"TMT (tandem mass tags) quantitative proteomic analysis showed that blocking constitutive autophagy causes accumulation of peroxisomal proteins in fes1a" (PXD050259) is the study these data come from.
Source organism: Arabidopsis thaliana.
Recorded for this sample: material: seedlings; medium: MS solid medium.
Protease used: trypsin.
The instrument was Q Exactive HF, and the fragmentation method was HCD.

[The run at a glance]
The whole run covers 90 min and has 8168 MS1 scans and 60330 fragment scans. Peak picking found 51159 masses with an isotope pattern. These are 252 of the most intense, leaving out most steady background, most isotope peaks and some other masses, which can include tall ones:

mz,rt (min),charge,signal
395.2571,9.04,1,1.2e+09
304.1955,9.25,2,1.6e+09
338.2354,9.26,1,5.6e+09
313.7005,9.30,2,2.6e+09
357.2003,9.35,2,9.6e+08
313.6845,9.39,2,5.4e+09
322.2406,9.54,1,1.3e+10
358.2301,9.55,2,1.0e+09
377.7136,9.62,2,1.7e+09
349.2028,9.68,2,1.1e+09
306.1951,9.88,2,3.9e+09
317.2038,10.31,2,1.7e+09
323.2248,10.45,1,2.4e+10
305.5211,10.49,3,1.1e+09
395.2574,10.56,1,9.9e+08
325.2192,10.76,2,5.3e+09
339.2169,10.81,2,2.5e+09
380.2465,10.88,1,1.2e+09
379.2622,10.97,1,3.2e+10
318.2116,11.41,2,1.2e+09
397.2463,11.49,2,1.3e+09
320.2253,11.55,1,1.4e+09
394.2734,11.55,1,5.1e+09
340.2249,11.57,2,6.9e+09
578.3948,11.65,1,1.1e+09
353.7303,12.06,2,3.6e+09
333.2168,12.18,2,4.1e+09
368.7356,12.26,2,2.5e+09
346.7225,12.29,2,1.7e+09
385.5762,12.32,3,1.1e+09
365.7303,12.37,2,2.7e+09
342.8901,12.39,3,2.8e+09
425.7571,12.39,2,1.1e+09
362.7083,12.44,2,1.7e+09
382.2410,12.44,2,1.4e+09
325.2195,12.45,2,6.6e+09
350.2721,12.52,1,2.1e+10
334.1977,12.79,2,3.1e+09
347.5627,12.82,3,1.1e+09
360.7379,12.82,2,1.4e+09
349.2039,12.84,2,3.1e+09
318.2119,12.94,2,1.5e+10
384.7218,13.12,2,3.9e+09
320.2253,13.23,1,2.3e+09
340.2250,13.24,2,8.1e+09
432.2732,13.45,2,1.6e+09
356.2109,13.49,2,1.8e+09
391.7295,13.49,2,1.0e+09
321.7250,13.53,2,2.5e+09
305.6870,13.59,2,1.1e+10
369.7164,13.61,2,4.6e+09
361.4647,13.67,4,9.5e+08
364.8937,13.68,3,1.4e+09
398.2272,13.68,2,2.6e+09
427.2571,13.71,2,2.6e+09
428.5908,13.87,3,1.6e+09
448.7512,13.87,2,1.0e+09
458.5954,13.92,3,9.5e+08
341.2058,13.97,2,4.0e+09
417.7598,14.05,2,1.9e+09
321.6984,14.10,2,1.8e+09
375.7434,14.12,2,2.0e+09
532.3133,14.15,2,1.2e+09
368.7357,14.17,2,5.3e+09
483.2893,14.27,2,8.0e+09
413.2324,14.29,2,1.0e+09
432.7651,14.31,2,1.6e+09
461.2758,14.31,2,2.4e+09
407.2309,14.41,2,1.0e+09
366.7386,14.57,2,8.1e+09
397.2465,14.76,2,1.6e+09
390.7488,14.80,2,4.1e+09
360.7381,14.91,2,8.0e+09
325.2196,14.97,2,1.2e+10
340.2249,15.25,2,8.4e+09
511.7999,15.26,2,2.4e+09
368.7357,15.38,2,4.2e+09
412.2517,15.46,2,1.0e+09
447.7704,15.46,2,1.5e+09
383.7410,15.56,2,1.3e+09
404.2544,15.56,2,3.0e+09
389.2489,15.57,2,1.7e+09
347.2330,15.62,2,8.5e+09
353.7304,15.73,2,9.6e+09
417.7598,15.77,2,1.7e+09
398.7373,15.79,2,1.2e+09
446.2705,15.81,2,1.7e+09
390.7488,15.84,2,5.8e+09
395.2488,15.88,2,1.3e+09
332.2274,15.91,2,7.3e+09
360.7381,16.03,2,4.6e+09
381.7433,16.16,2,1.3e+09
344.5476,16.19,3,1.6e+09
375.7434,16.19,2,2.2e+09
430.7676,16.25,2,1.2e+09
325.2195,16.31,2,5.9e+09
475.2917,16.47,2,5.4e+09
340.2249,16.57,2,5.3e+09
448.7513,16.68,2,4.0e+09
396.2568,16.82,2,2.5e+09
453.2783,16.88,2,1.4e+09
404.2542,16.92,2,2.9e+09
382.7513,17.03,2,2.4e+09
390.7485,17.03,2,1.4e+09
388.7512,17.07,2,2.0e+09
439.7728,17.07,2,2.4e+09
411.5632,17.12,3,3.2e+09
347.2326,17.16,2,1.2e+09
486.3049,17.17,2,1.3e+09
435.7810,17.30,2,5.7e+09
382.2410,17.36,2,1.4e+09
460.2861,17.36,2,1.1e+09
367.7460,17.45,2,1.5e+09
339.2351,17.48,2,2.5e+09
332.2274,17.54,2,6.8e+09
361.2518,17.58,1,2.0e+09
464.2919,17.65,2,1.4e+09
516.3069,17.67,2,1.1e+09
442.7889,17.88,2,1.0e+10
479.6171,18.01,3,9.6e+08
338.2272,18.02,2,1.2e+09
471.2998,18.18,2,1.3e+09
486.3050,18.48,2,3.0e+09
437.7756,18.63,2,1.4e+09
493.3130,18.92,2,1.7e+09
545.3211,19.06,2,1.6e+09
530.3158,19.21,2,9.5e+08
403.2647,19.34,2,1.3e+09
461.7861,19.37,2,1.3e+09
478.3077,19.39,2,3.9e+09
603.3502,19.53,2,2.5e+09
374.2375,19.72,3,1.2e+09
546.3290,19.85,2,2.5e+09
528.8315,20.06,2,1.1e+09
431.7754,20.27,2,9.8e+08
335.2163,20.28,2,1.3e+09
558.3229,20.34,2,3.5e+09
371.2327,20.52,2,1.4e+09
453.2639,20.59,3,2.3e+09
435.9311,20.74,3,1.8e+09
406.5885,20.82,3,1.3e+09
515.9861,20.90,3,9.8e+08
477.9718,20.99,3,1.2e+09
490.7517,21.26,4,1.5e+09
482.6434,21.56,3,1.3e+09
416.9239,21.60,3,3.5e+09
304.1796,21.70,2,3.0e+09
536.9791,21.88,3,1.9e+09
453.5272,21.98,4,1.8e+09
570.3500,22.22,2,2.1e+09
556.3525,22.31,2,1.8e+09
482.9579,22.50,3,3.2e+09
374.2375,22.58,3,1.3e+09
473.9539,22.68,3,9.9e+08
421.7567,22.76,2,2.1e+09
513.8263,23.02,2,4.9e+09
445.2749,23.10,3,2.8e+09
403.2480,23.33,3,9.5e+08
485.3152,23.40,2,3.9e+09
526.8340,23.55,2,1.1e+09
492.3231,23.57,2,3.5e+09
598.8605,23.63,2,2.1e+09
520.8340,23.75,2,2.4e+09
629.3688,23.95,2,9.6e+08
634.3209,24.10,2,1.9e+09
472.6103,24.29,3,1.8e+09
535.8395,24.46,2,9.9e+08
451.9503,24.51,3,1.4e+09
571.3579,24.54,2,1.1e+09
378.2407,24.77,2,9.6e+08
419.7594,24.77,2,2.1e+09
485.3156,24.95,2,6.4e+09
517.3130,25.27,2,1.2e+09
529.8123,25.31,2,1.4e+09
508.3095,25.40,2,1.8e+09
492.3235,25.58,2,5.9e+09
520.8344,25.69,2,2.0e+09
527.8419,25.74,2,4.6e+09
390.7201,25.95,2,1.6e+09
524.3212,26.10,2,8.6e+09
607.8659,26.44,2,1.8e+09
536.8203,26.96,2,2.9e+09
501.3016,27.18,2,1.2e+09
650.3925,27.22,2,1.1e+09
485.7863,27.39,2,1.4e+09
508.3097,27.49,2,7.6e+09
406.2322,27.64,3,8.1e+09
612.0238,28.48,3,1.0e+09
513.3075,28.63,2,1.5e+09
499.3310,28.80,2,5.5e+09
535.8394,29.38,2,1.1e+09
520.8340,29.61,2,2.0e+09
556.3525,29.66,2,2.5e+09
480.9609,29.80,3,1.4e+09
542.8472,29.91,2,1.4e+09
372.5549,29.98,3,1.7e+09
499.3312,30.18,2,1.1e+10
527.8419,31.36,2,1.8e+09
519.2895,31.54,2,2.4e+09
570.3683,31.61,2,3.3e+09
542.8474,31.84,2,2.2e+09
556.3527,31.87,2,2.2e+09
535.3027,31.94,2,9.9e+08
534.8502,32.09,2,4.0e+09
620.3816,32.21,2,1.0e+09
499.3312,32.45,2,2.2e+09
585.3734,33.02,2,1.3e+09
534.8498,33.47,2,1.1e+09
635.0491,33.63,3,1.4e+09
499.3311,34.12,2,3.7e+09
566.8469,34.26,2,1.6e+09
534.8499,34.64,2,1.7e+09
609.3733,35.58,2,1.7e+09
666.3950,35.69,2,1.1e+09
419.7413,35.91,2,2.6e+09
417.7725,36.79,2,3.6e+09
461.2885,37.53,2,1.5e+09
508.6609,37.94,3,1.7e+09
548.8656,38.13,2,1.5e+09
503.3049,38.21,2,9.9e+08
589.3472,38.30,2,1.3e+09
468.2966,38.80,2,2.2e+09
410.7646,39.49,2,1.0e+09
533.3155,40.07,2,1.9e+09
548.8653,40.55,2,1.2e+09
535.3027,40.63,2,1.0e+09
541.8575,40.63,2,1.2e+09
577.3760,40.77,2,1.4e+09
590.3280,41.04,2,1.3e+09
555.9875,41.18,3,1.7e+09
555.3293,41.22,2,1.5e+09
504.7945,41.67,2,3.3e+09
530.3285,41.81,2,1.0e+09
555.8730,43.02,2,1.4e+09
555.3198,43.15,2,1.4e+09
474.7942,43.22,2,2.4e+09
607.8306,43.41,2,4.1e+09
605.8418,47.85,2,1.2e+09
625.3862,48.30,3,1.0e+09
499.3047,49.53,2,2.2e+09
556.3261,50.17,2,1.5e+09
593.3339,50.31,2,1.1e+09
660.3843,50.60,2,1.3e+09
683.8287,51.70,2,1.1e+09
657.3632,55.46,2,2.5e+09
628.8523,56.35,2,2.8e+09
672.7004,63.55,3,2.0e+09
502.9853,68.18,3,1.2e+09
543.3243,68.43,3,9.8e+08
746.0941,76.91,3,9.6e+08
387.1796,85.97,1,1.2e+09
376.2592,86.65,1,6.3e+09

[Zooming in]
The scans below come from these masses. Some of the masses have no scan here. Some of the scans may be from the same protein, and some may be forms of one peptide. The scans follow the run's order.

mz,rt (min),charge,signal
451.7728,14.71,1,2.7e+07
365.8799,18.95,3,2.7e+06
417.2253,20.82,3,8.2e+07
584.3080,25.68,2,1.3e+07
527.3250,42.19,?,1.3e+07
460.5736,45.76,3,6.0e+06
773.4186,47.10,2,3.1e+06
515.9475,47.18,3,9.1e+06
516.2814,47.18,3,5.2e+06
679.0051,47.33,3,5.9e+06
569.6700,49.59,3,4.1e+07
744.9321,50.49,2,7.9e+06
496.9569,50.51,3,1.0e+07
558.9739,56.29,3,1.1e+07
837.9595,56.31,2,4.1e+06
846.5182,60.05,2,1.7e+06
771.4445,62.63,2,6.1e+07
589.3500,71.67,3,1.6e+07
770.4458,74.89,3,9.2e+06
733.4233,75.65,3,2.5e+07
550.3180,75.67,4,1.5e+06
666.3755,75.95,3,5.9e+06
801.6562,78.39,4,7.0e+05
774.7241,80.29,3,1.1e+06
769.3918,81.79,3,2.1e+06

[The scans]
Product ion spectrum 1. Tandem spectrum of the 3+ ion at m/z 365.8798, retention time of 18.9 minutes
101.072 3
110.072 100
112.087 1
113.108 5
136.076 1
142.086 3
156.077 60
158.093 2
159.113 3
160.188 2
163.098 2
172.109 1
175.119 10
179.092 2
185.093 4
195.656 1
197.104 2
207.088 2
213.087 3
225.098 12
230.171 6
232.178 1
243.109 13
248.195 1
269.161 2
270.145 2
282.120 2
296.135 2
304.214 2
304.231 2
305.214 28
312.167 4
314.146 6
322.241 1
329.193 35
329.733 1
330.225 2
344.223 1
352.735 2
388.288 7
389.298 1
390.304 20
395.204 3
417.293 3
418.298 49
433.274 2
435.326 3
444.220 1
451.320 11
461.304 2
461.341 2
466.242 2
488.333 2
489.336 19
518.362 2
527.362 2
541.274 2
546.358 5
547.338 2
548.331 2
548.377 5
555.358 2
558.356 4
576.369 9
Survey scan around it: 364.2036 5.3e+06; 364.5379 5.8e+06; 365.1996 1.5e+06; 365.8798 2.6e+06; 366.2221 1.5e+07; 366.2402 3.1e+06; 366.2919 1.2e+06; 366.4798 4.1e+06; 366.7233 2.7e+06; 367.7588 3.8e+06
Candidates, best first:
1) (tmtpro)-LHPDPGR | probable, 95%
Assigned peaks:
110.072,imm(H)
112.087,imm(R-NH3)
158.093,y1-NH3
175.119,y1
185.093,int(PD-CO)
213.087,int(PD)
305.214,cleaved tag
312.167,y3-NH3
329.193,y3
390.304,a1
418.298,b1
444.220,y4
527.362,a2
541.274,y5
555.358,b2

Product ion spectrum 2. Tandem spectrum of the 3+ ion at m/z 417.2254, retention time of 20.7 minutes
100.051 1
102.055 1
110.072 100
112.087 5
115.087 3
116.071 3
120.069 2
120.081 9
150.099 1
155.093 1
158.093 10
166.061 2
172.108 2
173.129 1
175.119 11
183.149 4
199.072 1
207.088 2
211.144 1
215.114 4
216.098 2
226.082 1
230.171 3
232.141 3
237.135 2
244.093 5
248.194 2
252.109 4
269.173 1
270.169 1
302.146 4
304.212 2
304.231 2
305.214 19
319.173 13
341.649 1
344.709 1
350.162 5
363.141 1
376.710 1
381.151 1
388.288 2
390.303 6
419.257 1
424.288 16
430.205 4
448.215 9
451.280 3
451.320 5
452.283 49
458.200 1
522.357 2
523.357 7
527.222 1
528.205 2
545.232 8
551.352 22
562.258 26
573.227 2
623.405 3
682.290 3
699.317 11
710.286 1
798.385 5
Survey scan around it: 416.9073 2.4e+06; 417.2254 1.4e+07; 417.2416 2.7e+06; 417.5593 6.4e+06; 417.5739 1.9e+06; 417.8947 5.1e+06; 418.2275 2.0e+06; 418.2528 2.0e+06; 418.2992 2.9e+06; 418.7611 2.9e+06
Candidates, best first:
1) (tmtpro)-FVHNESGR | confident, 99%
Assigned peaks:
102.055,imm(E)
110.072,imm(H)
112.087,imm(R-NH3)
120.081,imm(F)
158.093,y1-NH3
175.119,y1
215.114,y2-NH3
216.098,y4-NH3++
226.082,int(NE-H2O)
232.141,y2
237.135,int(VH)
244.093,int(NE)
252.109,int(HN)
302.146,y3-NH3
305.214,cleaved tag
319.173,y3
341.649,y6-NH3++
344.709,b3++
350.162,y6++
363.141,int(HNE-H2O)
381.151,int(HNE)
424.288,a1
430.205,y4-H2O
448.215,y4
452.283,b1
523.357,a2
545.232,y5-NH3
551.352,b2
562.258,y5
682.290,y6-NH3
699.317,y6
798.385,y7

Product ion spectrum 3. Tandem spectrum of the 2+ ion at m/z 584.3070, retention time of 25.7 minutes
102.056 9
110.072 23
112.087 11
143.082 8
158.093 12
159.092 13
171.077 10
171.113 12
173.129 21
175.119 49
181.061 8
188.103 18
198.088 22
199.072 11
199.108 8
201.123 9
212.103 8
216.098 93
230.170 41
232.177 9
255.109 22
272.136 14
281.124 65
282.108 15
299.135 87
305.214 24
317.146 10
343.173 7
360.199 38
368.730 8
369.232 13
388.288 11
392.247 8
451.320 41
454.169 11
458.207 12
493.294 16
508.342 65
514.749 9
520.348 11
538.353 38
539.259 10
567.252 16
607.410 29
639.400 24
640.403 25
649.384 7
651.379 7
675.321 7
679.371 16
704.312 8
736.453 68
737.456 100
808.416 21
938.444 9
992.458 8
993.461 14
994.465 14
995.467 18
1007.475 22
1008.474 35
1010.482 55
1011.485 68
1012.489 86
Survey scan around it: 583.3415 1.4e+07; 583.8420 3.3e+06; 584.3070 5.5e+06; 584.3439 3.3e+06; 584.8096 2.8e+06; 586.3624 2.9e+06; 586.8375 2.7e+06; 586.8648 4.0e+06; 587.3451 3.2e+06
Candidates, best first:
1) (tmtpro)-STWEANR | probable, 90%
Assigned peaks:
102.056,imm(E)
112.087,imm(R-NH3)
158.093,y1-NH3
159.092,imm(W)
175.119,y1
272.136,y2-NH3
305.214,cleaved tag
343.173,y3-NH3
360.199,y3
392.247,b1
493.294,b2
651.379,a3
675.321,y5
679.371,b3
808.416,b4

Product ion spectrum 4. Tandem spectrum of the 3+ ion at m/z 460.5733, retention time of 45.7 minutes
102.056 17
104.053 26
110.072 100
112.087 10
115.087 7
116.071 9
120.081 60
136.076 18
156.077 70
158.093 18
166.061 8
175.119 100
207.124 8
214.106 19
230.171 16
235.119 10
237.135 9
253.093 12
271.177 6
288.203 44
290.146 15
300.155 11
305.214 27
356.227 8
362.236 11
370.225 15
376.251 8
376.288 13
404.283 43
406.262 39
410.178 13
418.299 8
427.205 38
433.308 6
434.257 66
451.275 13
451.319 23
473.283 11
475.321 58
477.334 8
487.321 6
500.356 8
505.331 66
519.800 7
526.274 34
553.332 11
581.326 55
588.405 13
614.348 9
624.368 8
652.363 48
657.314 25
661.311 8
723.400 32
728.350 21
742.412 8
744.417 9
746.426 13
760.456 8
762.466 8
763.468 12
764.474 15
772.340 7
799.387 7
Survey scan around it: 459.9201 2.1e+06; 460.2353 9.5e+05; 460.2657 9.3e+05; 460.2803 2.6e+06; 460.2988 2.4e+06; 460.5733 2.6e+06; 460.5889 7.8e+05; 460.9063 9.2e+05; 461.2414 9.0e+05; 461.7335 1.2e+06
Candidates, best first:
1) (tmtpro)-EFAAMVHDR | confident, 99%
Assigned peaks:
102.056,imm(E)
104.053,imm(M)
110.072,imm(H)
112.087,imm(R-NH3)
120.081,imm(F)
158.093,y1-NH3
175.119,y1
214.106,y3++
237.135,int(VH)
253.093,int(HD)
290.146,y2
305.214,cleaved tag
406.262,a1
410.178,y3-NH3
427.205,y3
434.257,b1
526.274,y4
553.332,a2
581.326,b2
624.368,a3
652.363,b3
657.314,y5
723.400,b4
728.350,y6
799.387,y7

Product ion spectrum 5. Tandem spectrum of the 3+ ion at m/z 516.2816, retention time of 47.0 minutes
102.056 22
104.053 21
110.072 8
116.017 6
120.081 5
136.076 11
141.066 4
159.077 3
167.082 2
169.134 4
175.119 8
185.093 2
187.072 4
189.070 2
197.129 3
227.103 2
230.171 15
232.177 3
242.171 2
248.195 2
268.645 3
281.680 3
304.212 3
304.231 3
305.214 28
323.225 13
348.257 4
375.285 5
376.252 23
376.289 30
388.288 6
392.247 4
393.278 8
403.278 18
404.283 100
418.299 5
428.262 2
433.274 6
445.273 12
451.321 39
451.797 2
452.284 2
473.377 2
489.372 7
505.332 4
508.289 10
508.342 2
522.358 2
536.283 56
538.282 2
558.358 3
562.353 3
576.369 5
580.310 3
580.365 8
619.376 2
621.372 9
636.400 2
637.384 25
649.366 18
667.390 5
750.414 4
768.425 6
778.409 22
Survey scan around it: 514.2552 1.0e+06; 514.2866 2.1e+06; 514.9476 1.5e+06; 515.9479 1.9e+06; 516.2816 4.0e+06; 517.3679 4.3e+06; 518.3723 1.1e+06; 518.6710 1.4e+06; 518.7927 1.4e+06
Candidates, best first:
1) (tmtpro)-AC(cam)IEMGEK(tmtpro) with an M+1 precursor | confident, 99%
Assigned peaks:
102.056,imm(E)
104.053,imm(M)
281.680,y2-H2O++
305.214,cleaved tag
348.257,a1
376.252,b1
451.321,y1
508.289,a2
536.283,b2
562.353,y2-H2O
580.365,y2
619.376,y3-H2O
621.372,a3
637.384,y3
649.366,b3
750.414,y4-H2O
768.425,y4
778.409,b4

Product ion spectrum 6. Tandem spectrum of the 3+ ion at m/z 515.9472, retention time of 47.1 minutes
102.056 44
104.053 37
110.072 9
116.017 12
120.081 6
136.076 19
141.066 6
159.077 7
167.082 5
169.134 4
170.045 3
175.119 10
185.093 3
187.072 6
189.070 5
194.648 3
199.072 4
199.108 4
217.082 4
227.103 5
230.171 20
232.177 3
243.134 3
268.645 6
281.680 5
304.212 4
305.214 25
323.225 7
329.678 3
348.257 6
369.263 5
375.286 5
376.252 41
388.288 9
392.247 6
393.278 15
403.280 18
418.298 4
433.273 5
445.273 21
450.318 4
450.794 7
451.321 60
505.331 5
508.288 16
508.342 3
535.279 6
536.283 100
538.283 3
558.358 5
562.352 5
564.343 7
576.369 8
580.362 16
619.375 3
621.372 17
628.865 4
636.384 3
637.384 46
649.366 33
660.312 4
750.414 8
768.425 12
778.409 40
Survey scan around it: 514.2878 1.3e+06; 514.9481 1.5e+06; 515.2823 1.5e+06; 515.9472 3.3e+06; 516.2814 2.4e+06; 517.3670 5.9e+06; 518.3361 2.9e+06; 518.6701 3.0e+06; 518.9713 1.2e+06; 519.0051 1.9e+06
Candidates, best first:
1) (tmtpro)-AC(cam)IEMGEK(tmtpro) | confident, 99%
Assigned peaks:
102.056,imm(E)
104.053,imm(M)
159.077,int(GE-CO)
187.072,int(GE)
189.070,int(MG)
243.134,int(IE)
281.680,y2-H2O++
305.214,cleaved tag
348.257,a1
376.252,b1
451.321,y1
508.288,a2
536.283,b2
562.352,y2-H2O
580.362,y2
619.375,y3-H2O
621.372,a3
637.384,y3
649.366,b3
750.414,y4-H2O
768.425,y4
778.409,b4

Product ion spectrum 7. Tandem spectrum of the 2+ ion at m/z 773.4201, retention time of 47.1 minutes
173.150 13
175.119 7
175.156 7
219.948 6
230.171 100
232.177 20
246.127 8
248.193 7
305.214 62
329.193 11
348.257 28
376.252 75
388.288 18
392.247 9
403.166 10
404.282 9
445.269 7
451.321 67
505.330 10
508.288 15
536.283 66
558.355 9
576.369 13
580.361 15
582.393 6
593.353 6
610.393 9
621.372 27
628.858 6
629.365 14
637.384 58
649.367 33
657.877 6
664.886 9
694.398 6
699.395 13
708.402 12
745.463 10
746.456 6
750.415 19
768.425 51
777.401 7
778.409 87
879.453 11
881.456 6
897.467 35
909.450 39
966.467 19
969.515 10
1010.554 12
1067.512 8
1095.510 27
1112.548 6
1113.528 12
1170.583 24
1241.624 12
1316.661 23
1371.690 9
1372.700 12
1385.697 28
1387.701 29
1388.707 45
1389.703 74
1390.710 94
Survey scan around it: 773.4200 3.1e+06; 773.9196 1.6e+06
The same neutral mass as scan 6, at another charge and at about the same time. Recurring here: scan 6's b1, b2, b3, b4, y1, y2, y3 and y4.
Candidates, best first:
1) (tmtpro)-AC(cam)IEMGEK(tmtpro) | confident, 99%
Assigned peaks:
305.214,cleaved tag
348.257,a1
376.252,b1
403.166,int(C(cam)IE)
451.321,y1
508.288,a2
536.283,b2
580.361,y2
621.372,a3
637.384,y3
649.367,b3
750.415,y4-H2O
768.425,y4
778.409,b4
879.453,y5-H2O
881.456,a5
897.467,y5
909.450,b5
966.467,b6
1010.554,y6
1067.512,a7
1095.510,b7
1170.583,y7

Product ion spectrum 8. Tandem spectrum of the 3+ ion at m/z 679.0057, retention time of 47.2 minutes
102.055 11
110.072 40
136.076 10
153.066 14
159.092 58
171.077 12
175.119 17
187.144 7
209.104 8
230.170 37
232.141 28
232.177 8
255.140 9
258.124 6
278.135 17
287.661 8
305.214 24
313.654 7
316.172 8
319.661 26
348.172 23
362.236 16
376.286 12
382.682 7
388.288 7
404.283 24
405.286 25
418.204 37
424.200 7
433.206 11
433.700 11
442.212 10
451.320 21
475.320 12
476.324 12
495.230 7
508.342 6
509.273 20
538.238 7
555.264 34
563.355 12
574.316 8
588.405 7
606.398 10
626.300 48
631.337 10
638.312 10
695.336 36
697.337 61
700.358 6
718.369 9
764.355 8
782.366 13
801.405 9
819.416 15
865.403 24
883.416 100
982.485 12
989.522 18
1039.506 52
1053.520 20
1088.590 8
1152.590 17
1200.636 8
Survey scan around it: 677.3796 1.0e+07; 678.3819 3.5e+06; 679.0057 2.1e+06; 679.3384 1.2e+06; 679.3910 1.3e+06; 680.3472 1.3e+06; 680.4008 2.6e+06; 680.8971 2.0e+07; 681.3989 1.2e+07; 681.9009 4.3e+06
Candidates, best first:
1) (tmtpro)-GM(ox)EGSTLGVWAAHGEGR | confident, 99%
Assigned peaks:
102.055,imm(E)
110.072,imm(H)
159.092,imm(W)
175.119,y1
209.104,int(AH)
232.141,y2
258.124,int(WA)
278.135,y5++
305.214,cleaved tag
313.654,y6++
362.236,b1
418.204,y4
433.206,y8-H2O++
433.700,y8-NH3++
442.212,y8++
509.273,b2
538.238,y5-NH3
555.264,y5
574.316,b3-CH4SO
626.300,y6
631.337,b4-CH4SO
638.312,b3
695.336,b4
697.337,y7
718.369,b5-CH4SO
764.355,b5-H2O
782.366,b5
819.416,b6-CH4SO
865.403,b6-H2O
883.416,b6
982.485,y9
989.522,b8-CH4SO
1039.506,y10
1053.520,b8
1088.590,b9-CH4SO
1152.590,b9

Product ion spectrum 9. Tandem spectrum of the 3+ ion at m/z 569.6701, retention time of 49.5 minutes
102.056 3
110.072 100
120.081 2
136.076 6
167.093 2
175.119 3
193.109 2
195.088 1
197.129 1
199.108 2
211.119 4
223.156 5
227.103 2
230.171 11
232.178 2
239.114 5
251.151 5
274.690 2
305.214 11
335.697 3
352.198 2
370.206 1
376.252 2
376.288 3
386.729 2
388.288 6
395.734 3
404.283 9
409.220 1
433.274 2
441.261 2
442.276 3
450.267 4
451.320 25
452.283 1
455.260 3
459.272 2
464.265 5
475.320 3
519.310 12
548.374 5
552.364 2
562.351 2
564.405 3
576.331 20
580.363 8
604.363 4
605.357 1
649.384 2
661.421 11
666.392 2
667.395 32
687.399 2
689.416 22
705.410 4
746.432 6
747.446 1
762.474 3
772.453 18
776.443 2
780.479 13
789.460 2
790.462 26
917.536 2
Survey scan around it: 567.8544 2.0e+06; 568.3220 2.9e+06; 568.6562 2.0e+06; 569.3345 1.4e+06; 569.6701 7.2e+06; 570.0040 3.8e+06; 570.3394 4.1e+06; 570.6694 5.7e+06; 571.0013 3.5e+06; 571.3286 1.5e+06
Candidates, best first:
1) (tmtpro)-VDGITHLSEK(tmtpro) | confident, 99%
Assigned peaks:
102.056,imm(E)
110.072,imm(H)
211.119,int(TH-CO)
223.156,int(HL-CO)
239.114,int(TH)
251.151,int(HL)
305.214,cleaved tag
352.198,int(ITH)
376.288,a1
404.283,b1
409.220,int(GITH)
450.267,y5-H2O++
451.320,y1
455.260,b6-H2O++
459.272,y5++
464.265,b6++
519.310,b2
562.351,y2-H2O
576.331,b3
580.363,y2
649.384,y3-H2O
661.421,a4
667.395,y3
689.416,b4
762.474,y4-H2O
772.453,b5-H2O
780.479,y4
790.462,b5
917.536,y5

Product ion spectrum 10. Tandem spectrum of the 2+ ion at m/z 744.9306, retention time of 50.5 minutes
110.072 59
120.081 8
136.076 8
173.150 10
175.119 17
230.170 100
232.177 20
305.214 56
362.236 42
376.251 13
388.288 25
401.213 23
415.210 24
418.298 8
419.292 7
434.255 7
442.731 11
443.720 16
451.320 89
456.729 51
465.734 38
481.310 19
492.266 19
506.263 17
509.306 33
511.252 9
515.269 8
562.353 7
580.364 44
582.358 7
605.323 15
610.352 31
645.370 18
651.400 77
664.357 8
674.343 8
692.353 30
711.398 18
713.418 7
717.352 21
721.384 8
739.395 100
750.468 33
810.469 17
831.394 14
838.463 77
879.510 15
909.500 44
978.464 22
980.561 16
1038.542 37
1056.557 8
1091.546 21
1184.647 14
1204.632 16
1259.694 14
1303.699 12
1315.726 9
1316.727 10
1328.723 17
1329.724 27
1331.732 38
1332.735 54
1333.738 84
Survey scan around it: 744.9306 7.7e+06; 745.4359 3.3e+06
Candidates, best first:
1) (tmtpro)-GFTEVAEK(tmtpro) | confident, 99%
Assigned peaks:
120.081,imm(F)
305.214,cleaved tag
362.236,b1
451.320,y1
481.310,a2
509.306,b2
562.353,y2-H2O
580.364,y2
582.358,a3
610.352,b3
651.400,y3
711.398,a4
721.384,b4-H2O
739.395,b4
750.468,y4
810.469,a5
838.463,b5
879.510,y5
909.500,b6
980.561,y6
1038.542,b7

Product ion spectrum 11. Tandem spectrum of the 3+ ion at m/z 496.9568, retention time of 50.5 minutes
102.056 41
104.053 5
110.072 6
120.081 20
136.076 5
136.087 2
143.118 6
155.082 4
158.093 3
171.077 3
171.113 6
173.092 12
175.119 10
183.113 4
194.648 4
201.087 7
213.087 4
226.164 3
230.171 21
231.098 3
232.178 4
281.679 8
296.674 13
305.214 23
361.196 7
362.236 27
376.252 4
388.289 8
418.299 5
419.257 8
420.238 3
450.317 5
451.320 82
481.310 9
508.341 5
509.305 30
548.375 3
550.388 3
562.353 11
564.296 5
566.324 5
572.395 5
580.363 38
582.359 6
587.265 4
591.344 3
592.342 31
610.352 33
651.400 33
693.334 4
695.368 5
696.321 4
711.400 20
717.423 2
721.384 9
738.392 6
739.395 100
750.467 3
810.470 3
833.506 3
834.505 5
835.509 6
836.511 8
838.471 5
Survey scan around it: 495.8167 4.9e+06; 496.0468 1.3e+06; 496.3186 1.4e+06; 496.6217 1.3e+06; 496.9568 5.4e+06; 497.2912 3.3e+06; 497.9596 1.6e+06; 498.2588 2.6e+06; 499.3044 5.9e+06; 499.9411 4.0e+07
Same neutral mass as scan 10, at another charge and at about the same time. Shared peaks include scan 10's b2, b3, b4, b5, y1, y2, y3 and y4.
Candidates, best first:
1) (tmtpro)-GFTEVAEK(tmtpro) | confident, 99%
Assigned peaks:
102.056,imm(E)
120.081,imm(F)
143.118,int(VA-CO)
171.113,int(VA)
173.092,int(AE-CO)
201.087,int(AE)
213.087,int(TE-H2O)
226.164,y1++
231.098,int(TE)
281.679,y2-H2O++
305.214,cleaved tag
362.236,b1
451.320,y1
481.310,a2
509.305,b2
562.353,y2-H2O
580.363,y2
582.359,a3
592.342,b3-H2O
610.352,b3
651.400,y3
711.400,a4
721.384,b4-H2O
739.395,b4
750.467,y4
810.470,a5
838.471,b5

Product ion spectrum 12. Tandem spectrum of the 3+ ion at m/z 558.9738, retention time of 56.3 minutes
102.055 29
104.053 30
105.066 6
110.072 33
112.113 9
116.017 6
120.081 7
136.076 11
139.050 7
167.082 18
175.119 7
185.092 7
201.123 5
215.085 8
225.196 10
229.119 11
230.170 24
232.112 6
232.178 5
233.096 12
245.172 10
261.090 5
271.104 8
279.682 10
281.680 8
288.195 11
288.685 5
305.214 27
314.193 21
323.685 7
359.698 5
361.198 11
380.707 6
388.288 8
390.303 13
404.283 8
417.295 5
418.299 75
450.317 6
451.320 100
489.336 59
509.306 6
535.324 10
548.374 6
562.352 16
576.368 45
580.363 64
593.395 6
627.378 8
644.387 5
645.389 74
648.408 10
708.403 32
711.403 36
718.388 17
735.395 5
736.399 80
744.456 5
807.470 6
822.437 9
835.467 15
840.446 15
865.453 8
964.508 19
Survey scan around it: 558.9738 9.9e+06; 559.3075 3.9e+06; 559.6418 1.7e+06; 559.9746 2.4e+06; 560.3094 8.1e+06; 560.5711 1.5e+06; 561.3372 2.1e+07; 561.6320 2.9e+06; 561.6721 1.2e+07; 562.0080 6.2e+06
Candidates, best first:
1) (tmtpro)-LASC(cam)VEMEK(tmtpro) | confident, 99%
Assigned peaks:
102.055,imm(E)
104.053,imm(M)
201.123,int(VE-CO)
229.119,int(VE)
233.096,int(EM-CO)
261.090,int(EM)
281.680,y2-H2O++
305.214,cleaved tag
390.303,a1
418.299,b1
451.320,y1
489.336,b2
548.374,a3
562.352,y2-H2O
576.368,b3
580.363,y2
708.403,a4
711.403,y3
718.388,b4-H2O
736.399,b4
807.470,a5
822.437,y4-H2O
835.467,b5
840.446,y4
964.508,b6

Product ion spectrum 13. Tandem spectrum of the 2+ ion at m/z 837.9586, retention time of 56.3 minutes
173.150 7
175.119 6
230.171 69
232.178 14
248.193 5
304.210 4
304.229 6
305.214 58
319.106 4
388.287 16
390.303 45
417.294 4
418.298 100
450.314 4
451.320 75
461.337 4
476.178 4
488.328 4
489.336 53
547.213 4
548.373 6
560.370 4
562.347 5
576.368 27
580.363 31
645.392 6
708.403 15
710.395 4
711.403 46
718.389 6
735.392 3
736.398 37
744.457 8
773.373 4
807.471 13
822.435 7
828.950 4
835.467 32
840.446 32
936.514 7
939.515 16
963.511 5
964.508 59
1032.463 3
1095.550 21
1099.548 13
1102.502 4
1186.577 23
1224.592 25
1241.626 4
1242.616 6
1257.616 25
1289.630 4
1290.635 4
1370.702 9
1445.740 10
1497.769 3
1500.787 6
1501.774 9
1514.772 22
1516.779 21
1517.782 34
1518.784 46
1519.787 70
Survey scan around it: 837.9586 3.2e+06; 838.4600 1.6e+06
The same neutral mass as scan 12, in a different charge state and at about the same time. The peaks in common include scan 12's b3, b4, b5, b6, y1, y2, y3 and y4.
Candidates, best first:
1) (tmtpro)-LASC(cam)VEMEK(tmtpro) | confident, 99%
Assigned peaks:
305.214,cleaved tag
319.106,int(ASC(cam))
390.303,a1
418.298,b1
451.320,y1
461.337,a2
476.178,int(SC(cam)VE)
489.336,b2
548.373,a3
562.347,y2-H2O
576.368,b3
580.363,y2
708.403,a4
711.403,y3
718.389,b4-H2O
736.398,b4
807.471,a5
822.435,y4-H2O
828.950,precursor-H2O++
835.467,b5
840.446,y4
936.514,a6
939.515,y5
964.508,b6
1095.550,b7
1099.548,y6
1186.577,y7
1224.592,b8
1257.616,y8

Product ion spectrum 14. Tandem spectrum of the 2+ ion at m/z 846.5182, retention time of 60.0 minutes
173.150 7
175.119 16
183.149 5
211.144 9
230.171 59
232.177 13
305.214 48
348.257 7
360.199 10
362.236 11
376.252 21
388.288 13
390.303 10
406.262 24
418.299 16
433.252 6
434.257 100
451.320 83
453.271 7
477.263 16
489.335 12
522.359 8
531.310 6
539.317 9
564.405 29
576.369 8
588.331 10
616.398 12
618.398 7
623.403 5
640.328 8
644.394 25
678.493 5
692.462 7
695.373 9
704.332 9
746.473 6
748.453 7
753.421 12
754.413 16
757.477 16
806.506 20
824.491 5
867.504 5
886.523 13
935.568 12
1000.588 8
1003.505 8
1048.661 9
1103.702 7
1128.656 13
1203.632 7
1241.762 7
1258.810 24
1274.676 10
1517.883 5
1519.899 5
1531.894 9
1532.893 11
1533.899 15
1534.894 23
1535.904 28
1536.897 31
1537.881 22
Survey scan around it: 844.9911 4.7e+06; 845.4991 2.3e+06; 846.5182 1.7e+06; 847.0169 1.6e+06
Candidates, best first:
1) (tmtpro)-EPLLENQIK(tmtpro) | probable, 90%
Assigned peaks:
305.214,cleaved tag
406.262,a1
434.257,b1
451.320,y1
453.271,int(PLLE)
531.310,b2
564.405,y2
616.398,a3
644.394,b3
692.462,y3
695.373,int(PLLENQ)
757.477,b4
806.506,y4
886.523,b5

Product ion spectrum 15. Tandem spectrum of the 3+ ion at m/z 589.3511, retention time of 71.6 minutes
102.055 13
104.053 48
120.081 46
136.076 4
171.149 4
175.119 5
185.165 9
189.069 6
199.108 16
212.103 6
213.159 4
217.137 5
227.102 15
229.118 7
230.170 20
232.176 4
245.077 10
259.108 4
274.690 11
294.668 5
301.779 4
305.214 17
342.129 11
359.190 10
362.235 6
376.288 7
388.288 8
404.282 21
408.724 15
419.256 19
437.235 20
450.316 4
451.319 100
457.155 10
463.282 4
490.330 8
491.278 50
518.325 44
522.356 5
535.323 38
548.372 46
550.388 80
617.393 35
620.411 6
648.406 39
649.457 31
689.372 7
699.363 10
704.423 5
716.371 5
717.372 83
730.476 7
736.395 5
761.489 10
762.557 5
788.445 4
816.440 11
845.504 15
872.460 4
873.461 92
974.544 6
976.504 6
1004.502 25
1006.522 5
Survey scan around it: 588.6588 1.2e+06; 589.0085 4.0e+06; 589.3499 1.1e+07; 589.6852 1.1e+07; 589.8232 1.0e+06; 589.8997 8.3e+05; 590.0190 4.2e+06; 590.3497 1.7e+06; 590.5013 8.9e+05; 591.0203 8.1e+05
Candidates, best first:
1) (tmtpro)-GEPEVGMLVVK(tmtpro) | confident, 99%
Assigned peaks:
102.055,imm(E)
104.053,imm(M)
185.165,int(LV-CO)
189.069,int(GM)
199.108,int(EP-CO)
213.159,int(LV)
227.102,int(EP)
229.118,int(EV)
305.214,cleaved tag
362.235,b1
451.319,y1
463.282,a2
491.278,b2
550.388,y2
649.457,y3
699.363,b4-H2O
717.372,b4
788.445,a5
816.440,b5
873.461,b6
976.504,a7
1004.502,b7

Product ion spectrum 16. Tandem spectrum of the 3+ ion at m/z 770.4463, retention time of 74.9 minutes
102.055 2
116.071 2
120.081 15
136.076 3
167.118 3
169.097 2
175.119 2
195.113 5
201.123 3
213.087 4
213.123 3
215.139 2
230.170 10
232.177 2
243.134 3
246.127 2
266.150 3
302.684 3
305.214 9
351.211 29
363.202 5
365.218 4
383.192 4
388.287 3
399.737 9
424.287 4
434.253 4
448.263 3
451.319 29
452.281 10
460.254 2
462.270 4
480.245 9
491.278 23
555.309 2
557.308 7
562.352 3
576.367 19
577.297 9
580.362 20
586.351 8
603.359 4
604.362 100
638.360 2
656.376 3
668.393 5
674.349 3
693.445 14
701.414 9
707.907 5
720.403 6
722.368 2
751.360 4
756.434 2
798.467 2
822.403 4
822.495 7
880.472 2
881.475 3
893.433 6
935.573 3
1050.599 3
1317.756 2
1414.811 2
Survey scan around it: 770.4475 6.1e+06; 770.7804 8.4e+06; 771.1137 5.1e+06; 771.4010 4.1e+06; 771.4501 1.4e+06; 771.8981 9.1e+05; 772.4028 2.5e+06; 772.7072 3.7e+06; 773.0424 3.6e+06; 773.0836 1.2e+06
Candidates, best first:
1) (tmtpro)-EGLPPPPPAVDLELEK(tmtpro) | confident, 99%
Assigned peaks:
102.055,imm(E)
167.118,int(PP-CO)
169.097,int(PA)
195.113,int(PP)
215.139,int(LE-CO)
243.134,int(LE)
266.150,int(PPA)
305.214,cleaved tag
363.202,int(PPPA)
365.218,int(GLPP)
383.192,int(PAVD)
434.253,b1
451.319,y1
460.254,int(PPPPA)
462.270,int(PPPAV)
480.245,int(PPAVD)
491.278,b2
557.308,int(PPPPPA)
562.352,y2-H2O
576.367,a3
577.297,int(PPPAVD)
580.362,y2
586.351,b3-H2O
604.362,b3
693.445,y3
701.414,b4
707.907,y10++
756.434,y11++
798.467,b5
822.495,y4
935.573,y5
1050.599,y6
1317.756,y9
1414.811,y10

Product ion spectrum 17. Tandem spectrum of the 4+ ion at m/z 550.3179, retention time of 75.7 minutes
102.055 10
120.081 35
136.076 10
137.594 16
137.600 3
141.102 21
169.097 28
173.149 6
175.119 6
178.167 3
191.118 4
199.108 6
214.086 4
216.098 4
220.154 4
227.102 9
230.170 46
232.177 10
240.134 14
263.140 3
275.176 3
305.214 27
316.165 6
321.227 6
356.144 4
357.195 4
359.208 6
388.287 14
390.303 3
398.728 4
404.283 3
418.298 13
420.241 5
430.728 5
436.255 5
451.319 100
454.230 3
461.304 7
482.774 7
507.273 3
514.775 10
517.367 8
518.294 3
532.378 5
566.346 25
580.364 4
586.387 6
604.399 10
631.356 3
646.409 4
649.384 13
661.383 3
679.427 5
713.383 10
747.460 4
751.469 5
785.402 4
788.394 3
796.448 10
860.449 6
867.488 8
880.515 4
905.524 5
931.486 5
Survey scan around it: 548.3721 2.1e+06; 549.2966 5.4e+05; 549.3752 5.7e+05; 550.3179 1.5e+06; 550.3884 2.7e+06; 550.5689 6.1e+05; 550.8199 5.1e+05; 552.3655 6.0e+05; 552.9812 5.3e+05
Candidates, best first:
1) (tmtpro)-LVSFETNVVPEEVK(tmtpro) | confident, 99%
Assigned peaks:
102.055,imm(E)
120.081,imm(F)
305.214,cleaved tag
356.144,int(PEE)
390.303,a1
418.298,b1
451.319,y1
517.367,b2
532.378,y2-H2O
586.387,b3-H2O
604.399,b3
679.427,y3
751.469,b4
880.515,b5
905.524,y5

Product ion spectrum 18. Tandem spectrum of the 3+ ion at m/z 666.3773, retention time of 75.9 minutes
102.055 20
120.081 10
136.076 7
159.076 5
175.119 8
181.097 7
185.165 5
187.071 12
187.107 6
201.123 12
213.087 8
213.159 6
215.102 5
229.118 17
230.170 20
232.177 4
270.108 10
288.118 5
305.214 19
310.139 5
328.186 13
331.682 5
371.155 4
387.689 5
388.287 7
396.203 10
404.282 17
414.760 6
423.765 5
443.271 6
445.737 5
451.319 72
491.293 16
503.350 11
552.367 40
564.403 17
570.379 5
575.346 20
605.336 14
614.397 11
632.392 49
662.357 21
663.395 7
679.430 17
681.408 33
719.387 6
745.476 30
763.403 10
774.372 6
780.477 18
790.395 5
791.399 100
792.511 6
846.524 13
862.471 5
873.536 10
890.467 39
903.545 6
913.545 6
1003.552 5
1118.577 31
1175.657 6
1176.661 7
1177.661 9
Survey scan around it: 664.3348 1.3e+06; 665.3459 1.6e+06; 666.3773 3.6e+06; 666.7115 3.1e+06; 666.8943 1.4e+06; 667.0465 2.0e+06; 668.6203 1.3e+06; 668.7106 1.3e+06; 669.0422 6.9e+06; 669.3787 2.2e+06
Candidates, best first:
1) (tmtpro)-WNGEVLDVVETK(tmtpro) | confident, 99%
Assigned peaks:
102.055,imm(E)
159.076,int(GE-CO)
185.165,int(VL-CO)
187.071,int(GE)
187.107,int(DV-CO)
201.123,int(EV-CO)
213.159,int(VL)
215.102,int(DV)
229.118,int(EV)
305.214,cleaved tag
328.186,int(VLD)
451.319,y1
491.293,b1
552.367,y2
605.336,b2
662.357,b3
663.395,y3-H2O
681.408,y3
763.403,a4
774.372,b4-NH3
780.477,y4
791.399,b4
862.471,a5
890.467,b5
1003.552,b6
1118.577,b7

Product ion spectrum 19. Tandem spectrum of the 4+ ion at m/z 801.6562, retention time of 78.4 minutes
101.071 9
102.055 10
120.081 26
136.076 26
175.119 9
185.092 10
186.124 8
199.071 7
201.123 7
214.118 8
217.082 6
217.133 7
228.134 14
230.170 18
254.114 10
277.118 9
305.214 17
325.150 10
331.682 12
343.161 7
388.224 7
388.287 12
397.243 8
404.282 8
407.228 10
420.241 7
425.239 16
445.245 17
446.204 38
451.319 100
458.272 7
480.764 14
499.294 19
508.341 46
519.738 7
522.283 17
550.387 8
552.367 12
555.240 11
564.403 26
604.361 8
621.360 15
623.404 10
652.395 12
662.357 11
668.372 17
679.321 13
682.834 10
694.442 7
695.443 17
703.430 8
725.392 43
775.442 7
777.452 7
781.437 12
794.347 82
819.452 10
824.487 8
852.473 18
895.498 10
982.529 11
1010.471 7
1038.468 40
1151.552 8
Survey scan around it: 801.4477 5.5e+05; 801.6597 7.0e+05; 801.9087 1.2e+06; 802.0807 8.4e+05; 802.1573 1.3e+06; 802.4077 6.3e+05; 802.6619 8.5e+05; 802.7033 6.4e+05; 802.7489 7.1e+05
Candidates, best first:
1) (tmtpro)-DGSDDPFINVVQSESVDLSGLGC(cam)GK(tmtpro) | probable, 90%
Assigned peaks:
101.071,imm(Q)
102.055,imm(E)
120.081,imm(F)
228.134,int(GLG)
305.214,cleaved tag
420.241,b1
451.319,y1
508.341,y2
668.372,y3
679.321,b4
725.392,y4
794.347,b5
895.498,y6
982.529,y7
1010.471,a7
1038.468,b7
1151.552,b8

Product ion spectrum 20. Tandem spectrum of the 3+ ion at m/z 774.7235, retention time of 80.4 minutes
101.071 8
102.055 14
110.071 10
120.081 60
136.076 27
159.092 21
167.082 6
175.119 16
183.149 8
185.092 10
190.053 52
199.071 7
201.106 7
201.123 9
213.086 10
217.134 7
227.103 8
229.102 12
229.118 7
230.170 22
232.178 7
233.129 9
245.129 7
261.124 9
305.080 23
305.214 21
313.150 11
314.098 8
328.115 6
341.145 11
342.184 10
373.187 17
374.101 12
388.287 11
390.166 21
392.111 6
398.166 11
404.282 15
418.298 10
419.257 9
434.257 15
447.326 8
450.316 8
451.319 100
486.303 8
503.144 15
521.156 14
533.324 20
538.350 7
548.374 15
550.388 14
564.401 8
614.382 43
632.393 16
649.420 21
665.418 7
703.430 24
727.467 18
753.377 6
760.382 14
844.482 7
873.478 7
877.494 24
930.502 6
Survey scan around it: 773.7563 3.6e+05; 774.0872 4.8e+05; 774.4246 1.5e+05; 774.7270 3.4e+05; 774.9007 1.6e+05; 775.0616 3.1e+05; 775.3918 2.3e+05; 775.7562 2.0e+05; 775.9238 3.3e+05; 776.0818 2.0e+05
Candidates, best first:
1) (ac)-M(ox)DSEIAADYSPMLIIYK(tmtpro) | probable, 90%
Assigned peaks:
102.055,imm(E)
136.076,imm(Y)
190.053,b1
305.080,b2
305.214,cleaved tag
328.115,b3-CH4SO
342.184,int(PML)
374.101,b3-H2O
392.111,b3
451.319,y1
503.144,b4-H2O
521.156,b4
614.382,y2
727.467,y3

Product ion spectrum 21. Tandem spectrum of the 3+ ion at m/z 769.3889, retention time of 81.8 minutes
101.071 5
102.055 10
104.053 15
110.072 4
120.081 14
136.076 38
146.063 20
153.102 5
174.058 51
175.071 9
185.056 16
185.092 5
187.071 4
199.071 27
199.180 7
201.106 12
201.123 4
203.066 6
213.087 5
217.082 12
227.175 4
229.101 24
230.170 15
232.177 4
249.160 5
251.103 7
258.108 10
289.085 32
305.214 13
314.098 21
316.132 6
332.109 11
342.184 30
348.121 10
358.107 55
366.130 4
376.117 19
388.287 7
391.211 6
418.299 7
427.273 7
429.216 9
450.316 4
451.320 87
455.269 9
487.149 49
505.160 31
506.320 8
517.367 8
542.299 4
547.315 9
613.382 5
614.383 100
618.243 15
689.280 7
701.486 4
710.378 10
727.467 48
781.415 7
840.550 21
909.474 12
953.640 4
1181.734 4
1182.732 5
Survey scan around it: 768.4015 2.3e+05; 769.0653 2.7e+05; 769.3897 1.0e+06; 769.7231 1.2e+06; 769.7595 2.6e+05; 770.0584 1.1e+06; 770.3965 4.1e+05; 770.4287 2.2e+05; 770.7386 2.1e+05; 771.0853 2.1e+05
Compared with scan 20, this peptide measures about 16.00 Da lighter. Shared peaks include scan 20's y1, y2 and y3. Moved by the same mass: that scan's b3 to 376.117, b4 to 505.160.
Candidates, best first:
1) (ac)-MDSEIAADYSPMLIIYK(tmtpro) | confident, 99%
Assigned peaks:
102.055,imm(E)
104.053,imm(M)
136.076,imm(Y)
146.063,a1
174.058,b1
175.071,int(DS-CO)
185.056,int(DS-H2O)
185.092,int(SP)
187.071,int(AD)
199.071,int(SE-H2O)
199.180,int(LI-CO)
201.106,int(PM-CO)
203.066,int(DS)
217.082,int(SE)
227.175,int(LI)
229.101,int(PM)
251.103,int(YS)
258.108,int(AAD)
289.085,b2
305.214,cleaved tag
314.098,int(DSE-H2O)
316.132,int(SPM)
332.109,int(DSE)
342.184,int(PML)
348.121,a3
358.107,b3-H2O
366.130,int(DYS)
376.117,b3
429.216,int(SPML)
451.320,y1
455.269,int(PMLI)
487.149,b4-H2O
505.160,b4
614.383,y2
618.243,b5
689.280,b6
727.467,y3
840.550,y4
953.640,y5
1181.734,y7
1182.732,y7 isotope
Likely interfering peptide: (tmtpro)-GNAYAQIAIGTDDVYK(tmtpro), 3+, precursor 769.75. Ions: b3 547.315, b4 710.378, b5 781.415, b6 909.474

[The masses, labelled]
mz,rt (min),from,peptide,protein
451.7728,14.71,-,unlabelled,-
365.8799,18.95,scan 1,(tmtpro)-LHPDPGR,Alpha-galactosidase (Q9LIN8)
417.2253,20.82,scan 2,(tmtpro)-FVHNESGR,At1g74260
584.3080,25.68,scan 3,(tmtpro)-STWEANR,At1g74260
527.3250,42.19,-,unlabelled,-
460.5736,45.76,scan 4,(tmtpro)-EFAAMVHDR,At1g74260
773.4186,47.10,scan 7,(tmtpro)-AC(cam)IEMGEK(tmtpro),At1g74260
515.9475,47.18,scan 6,(tmtpro)-AC(cam)IEMGEK(tmtpro),At1g74260
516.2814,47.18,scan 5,(tmtpro)-AC(cam)IEMGEK(tmtpro) with an M+1 precursor,At1g74260
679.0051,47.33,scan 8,(tmtpro)-GM(ox)EGSTLGVWAAHGEGR,At1g74260
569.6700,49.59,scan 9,(tmtpro)-VDGITHLSEK(tmtpro),At1g74260
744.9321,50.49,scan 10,(tmtpro)-GFTEVAEK(tmtpro),Alpha-galactosidase (Q9LIN8)
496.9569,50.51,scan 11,(tmtpro)-GFTEVAEK(tmtpro),Alpha-galactosidase (Q9LIN8)
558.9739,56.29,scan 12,(tmtpro)-LASC(cam)VEMEK(tmtpro),At1g74260
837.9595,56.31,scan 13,(tmtpro)-LASC(cam)VEMEK(tmtpro),At1g74260
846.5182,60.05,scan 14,(tmtpro)-EPLLENQIK(tmtpro),At1g74260
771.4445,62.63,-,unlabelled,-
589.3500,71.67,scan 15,(tmtpro)-GEPEVGMLVVK(tmtpro),At1g74260
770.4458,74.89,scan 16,(tmtpro)-EGLPPPPPAVDLELEK(tmtpro),At1g74260
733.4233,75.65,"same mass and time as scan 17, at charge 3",(tmtpro)-LVSFETNVVPEEVK(tmtpro),At1g74260
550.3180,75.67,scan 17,(tmtpro)-LVSFETNVVPEEVK(tmtpro),At1g74260
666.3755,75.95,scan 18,(tmtpro)-WNGEVLDVVETK(tmtpro),CXE13
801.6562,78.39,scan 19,(tmtpro)-DGSDDPFINVVQSESVDLSGLGC(cam)GK(tmtpro),CXE13
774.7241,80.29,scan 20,(ac)-M(ox)DSEIAADYSPMLIIYK(tmtpro),CXE13
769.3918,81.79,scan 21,(ac)-MDSEIAADYSPMLIIYK(tmtpro),CXE13

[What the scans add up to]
- Scans 1, 10 and 11: 2 peptides of Alpha-galactosidase (Q9LIN8). These scans cover residues 110-116 and 125-132 of its 676 residues.
- Scans 2, 3, 4, 5, 6, 7, 8, 9, 12, 13, 14, 15, 16 and 17: 11 peptides of Probable phosphoribosylformylglycinamidine synthase, chloroplastic/mitochondrial (At1g74260, Q9M8D3). These scans cover residues 216-233, 243-256, 341-347, 526-536, 585-592, 696-711, 1071-1080, 1101-1109, 1263-1270 and 1290-1306 of its 1407 residues.
- Scans 18, 19, 20 and 21: 3 peptides of Probable carboxylesterase 13 (CXE13, Q9SMM9). These scans cover residues 1-17, 236-260 and 287-298 of its 329 residues.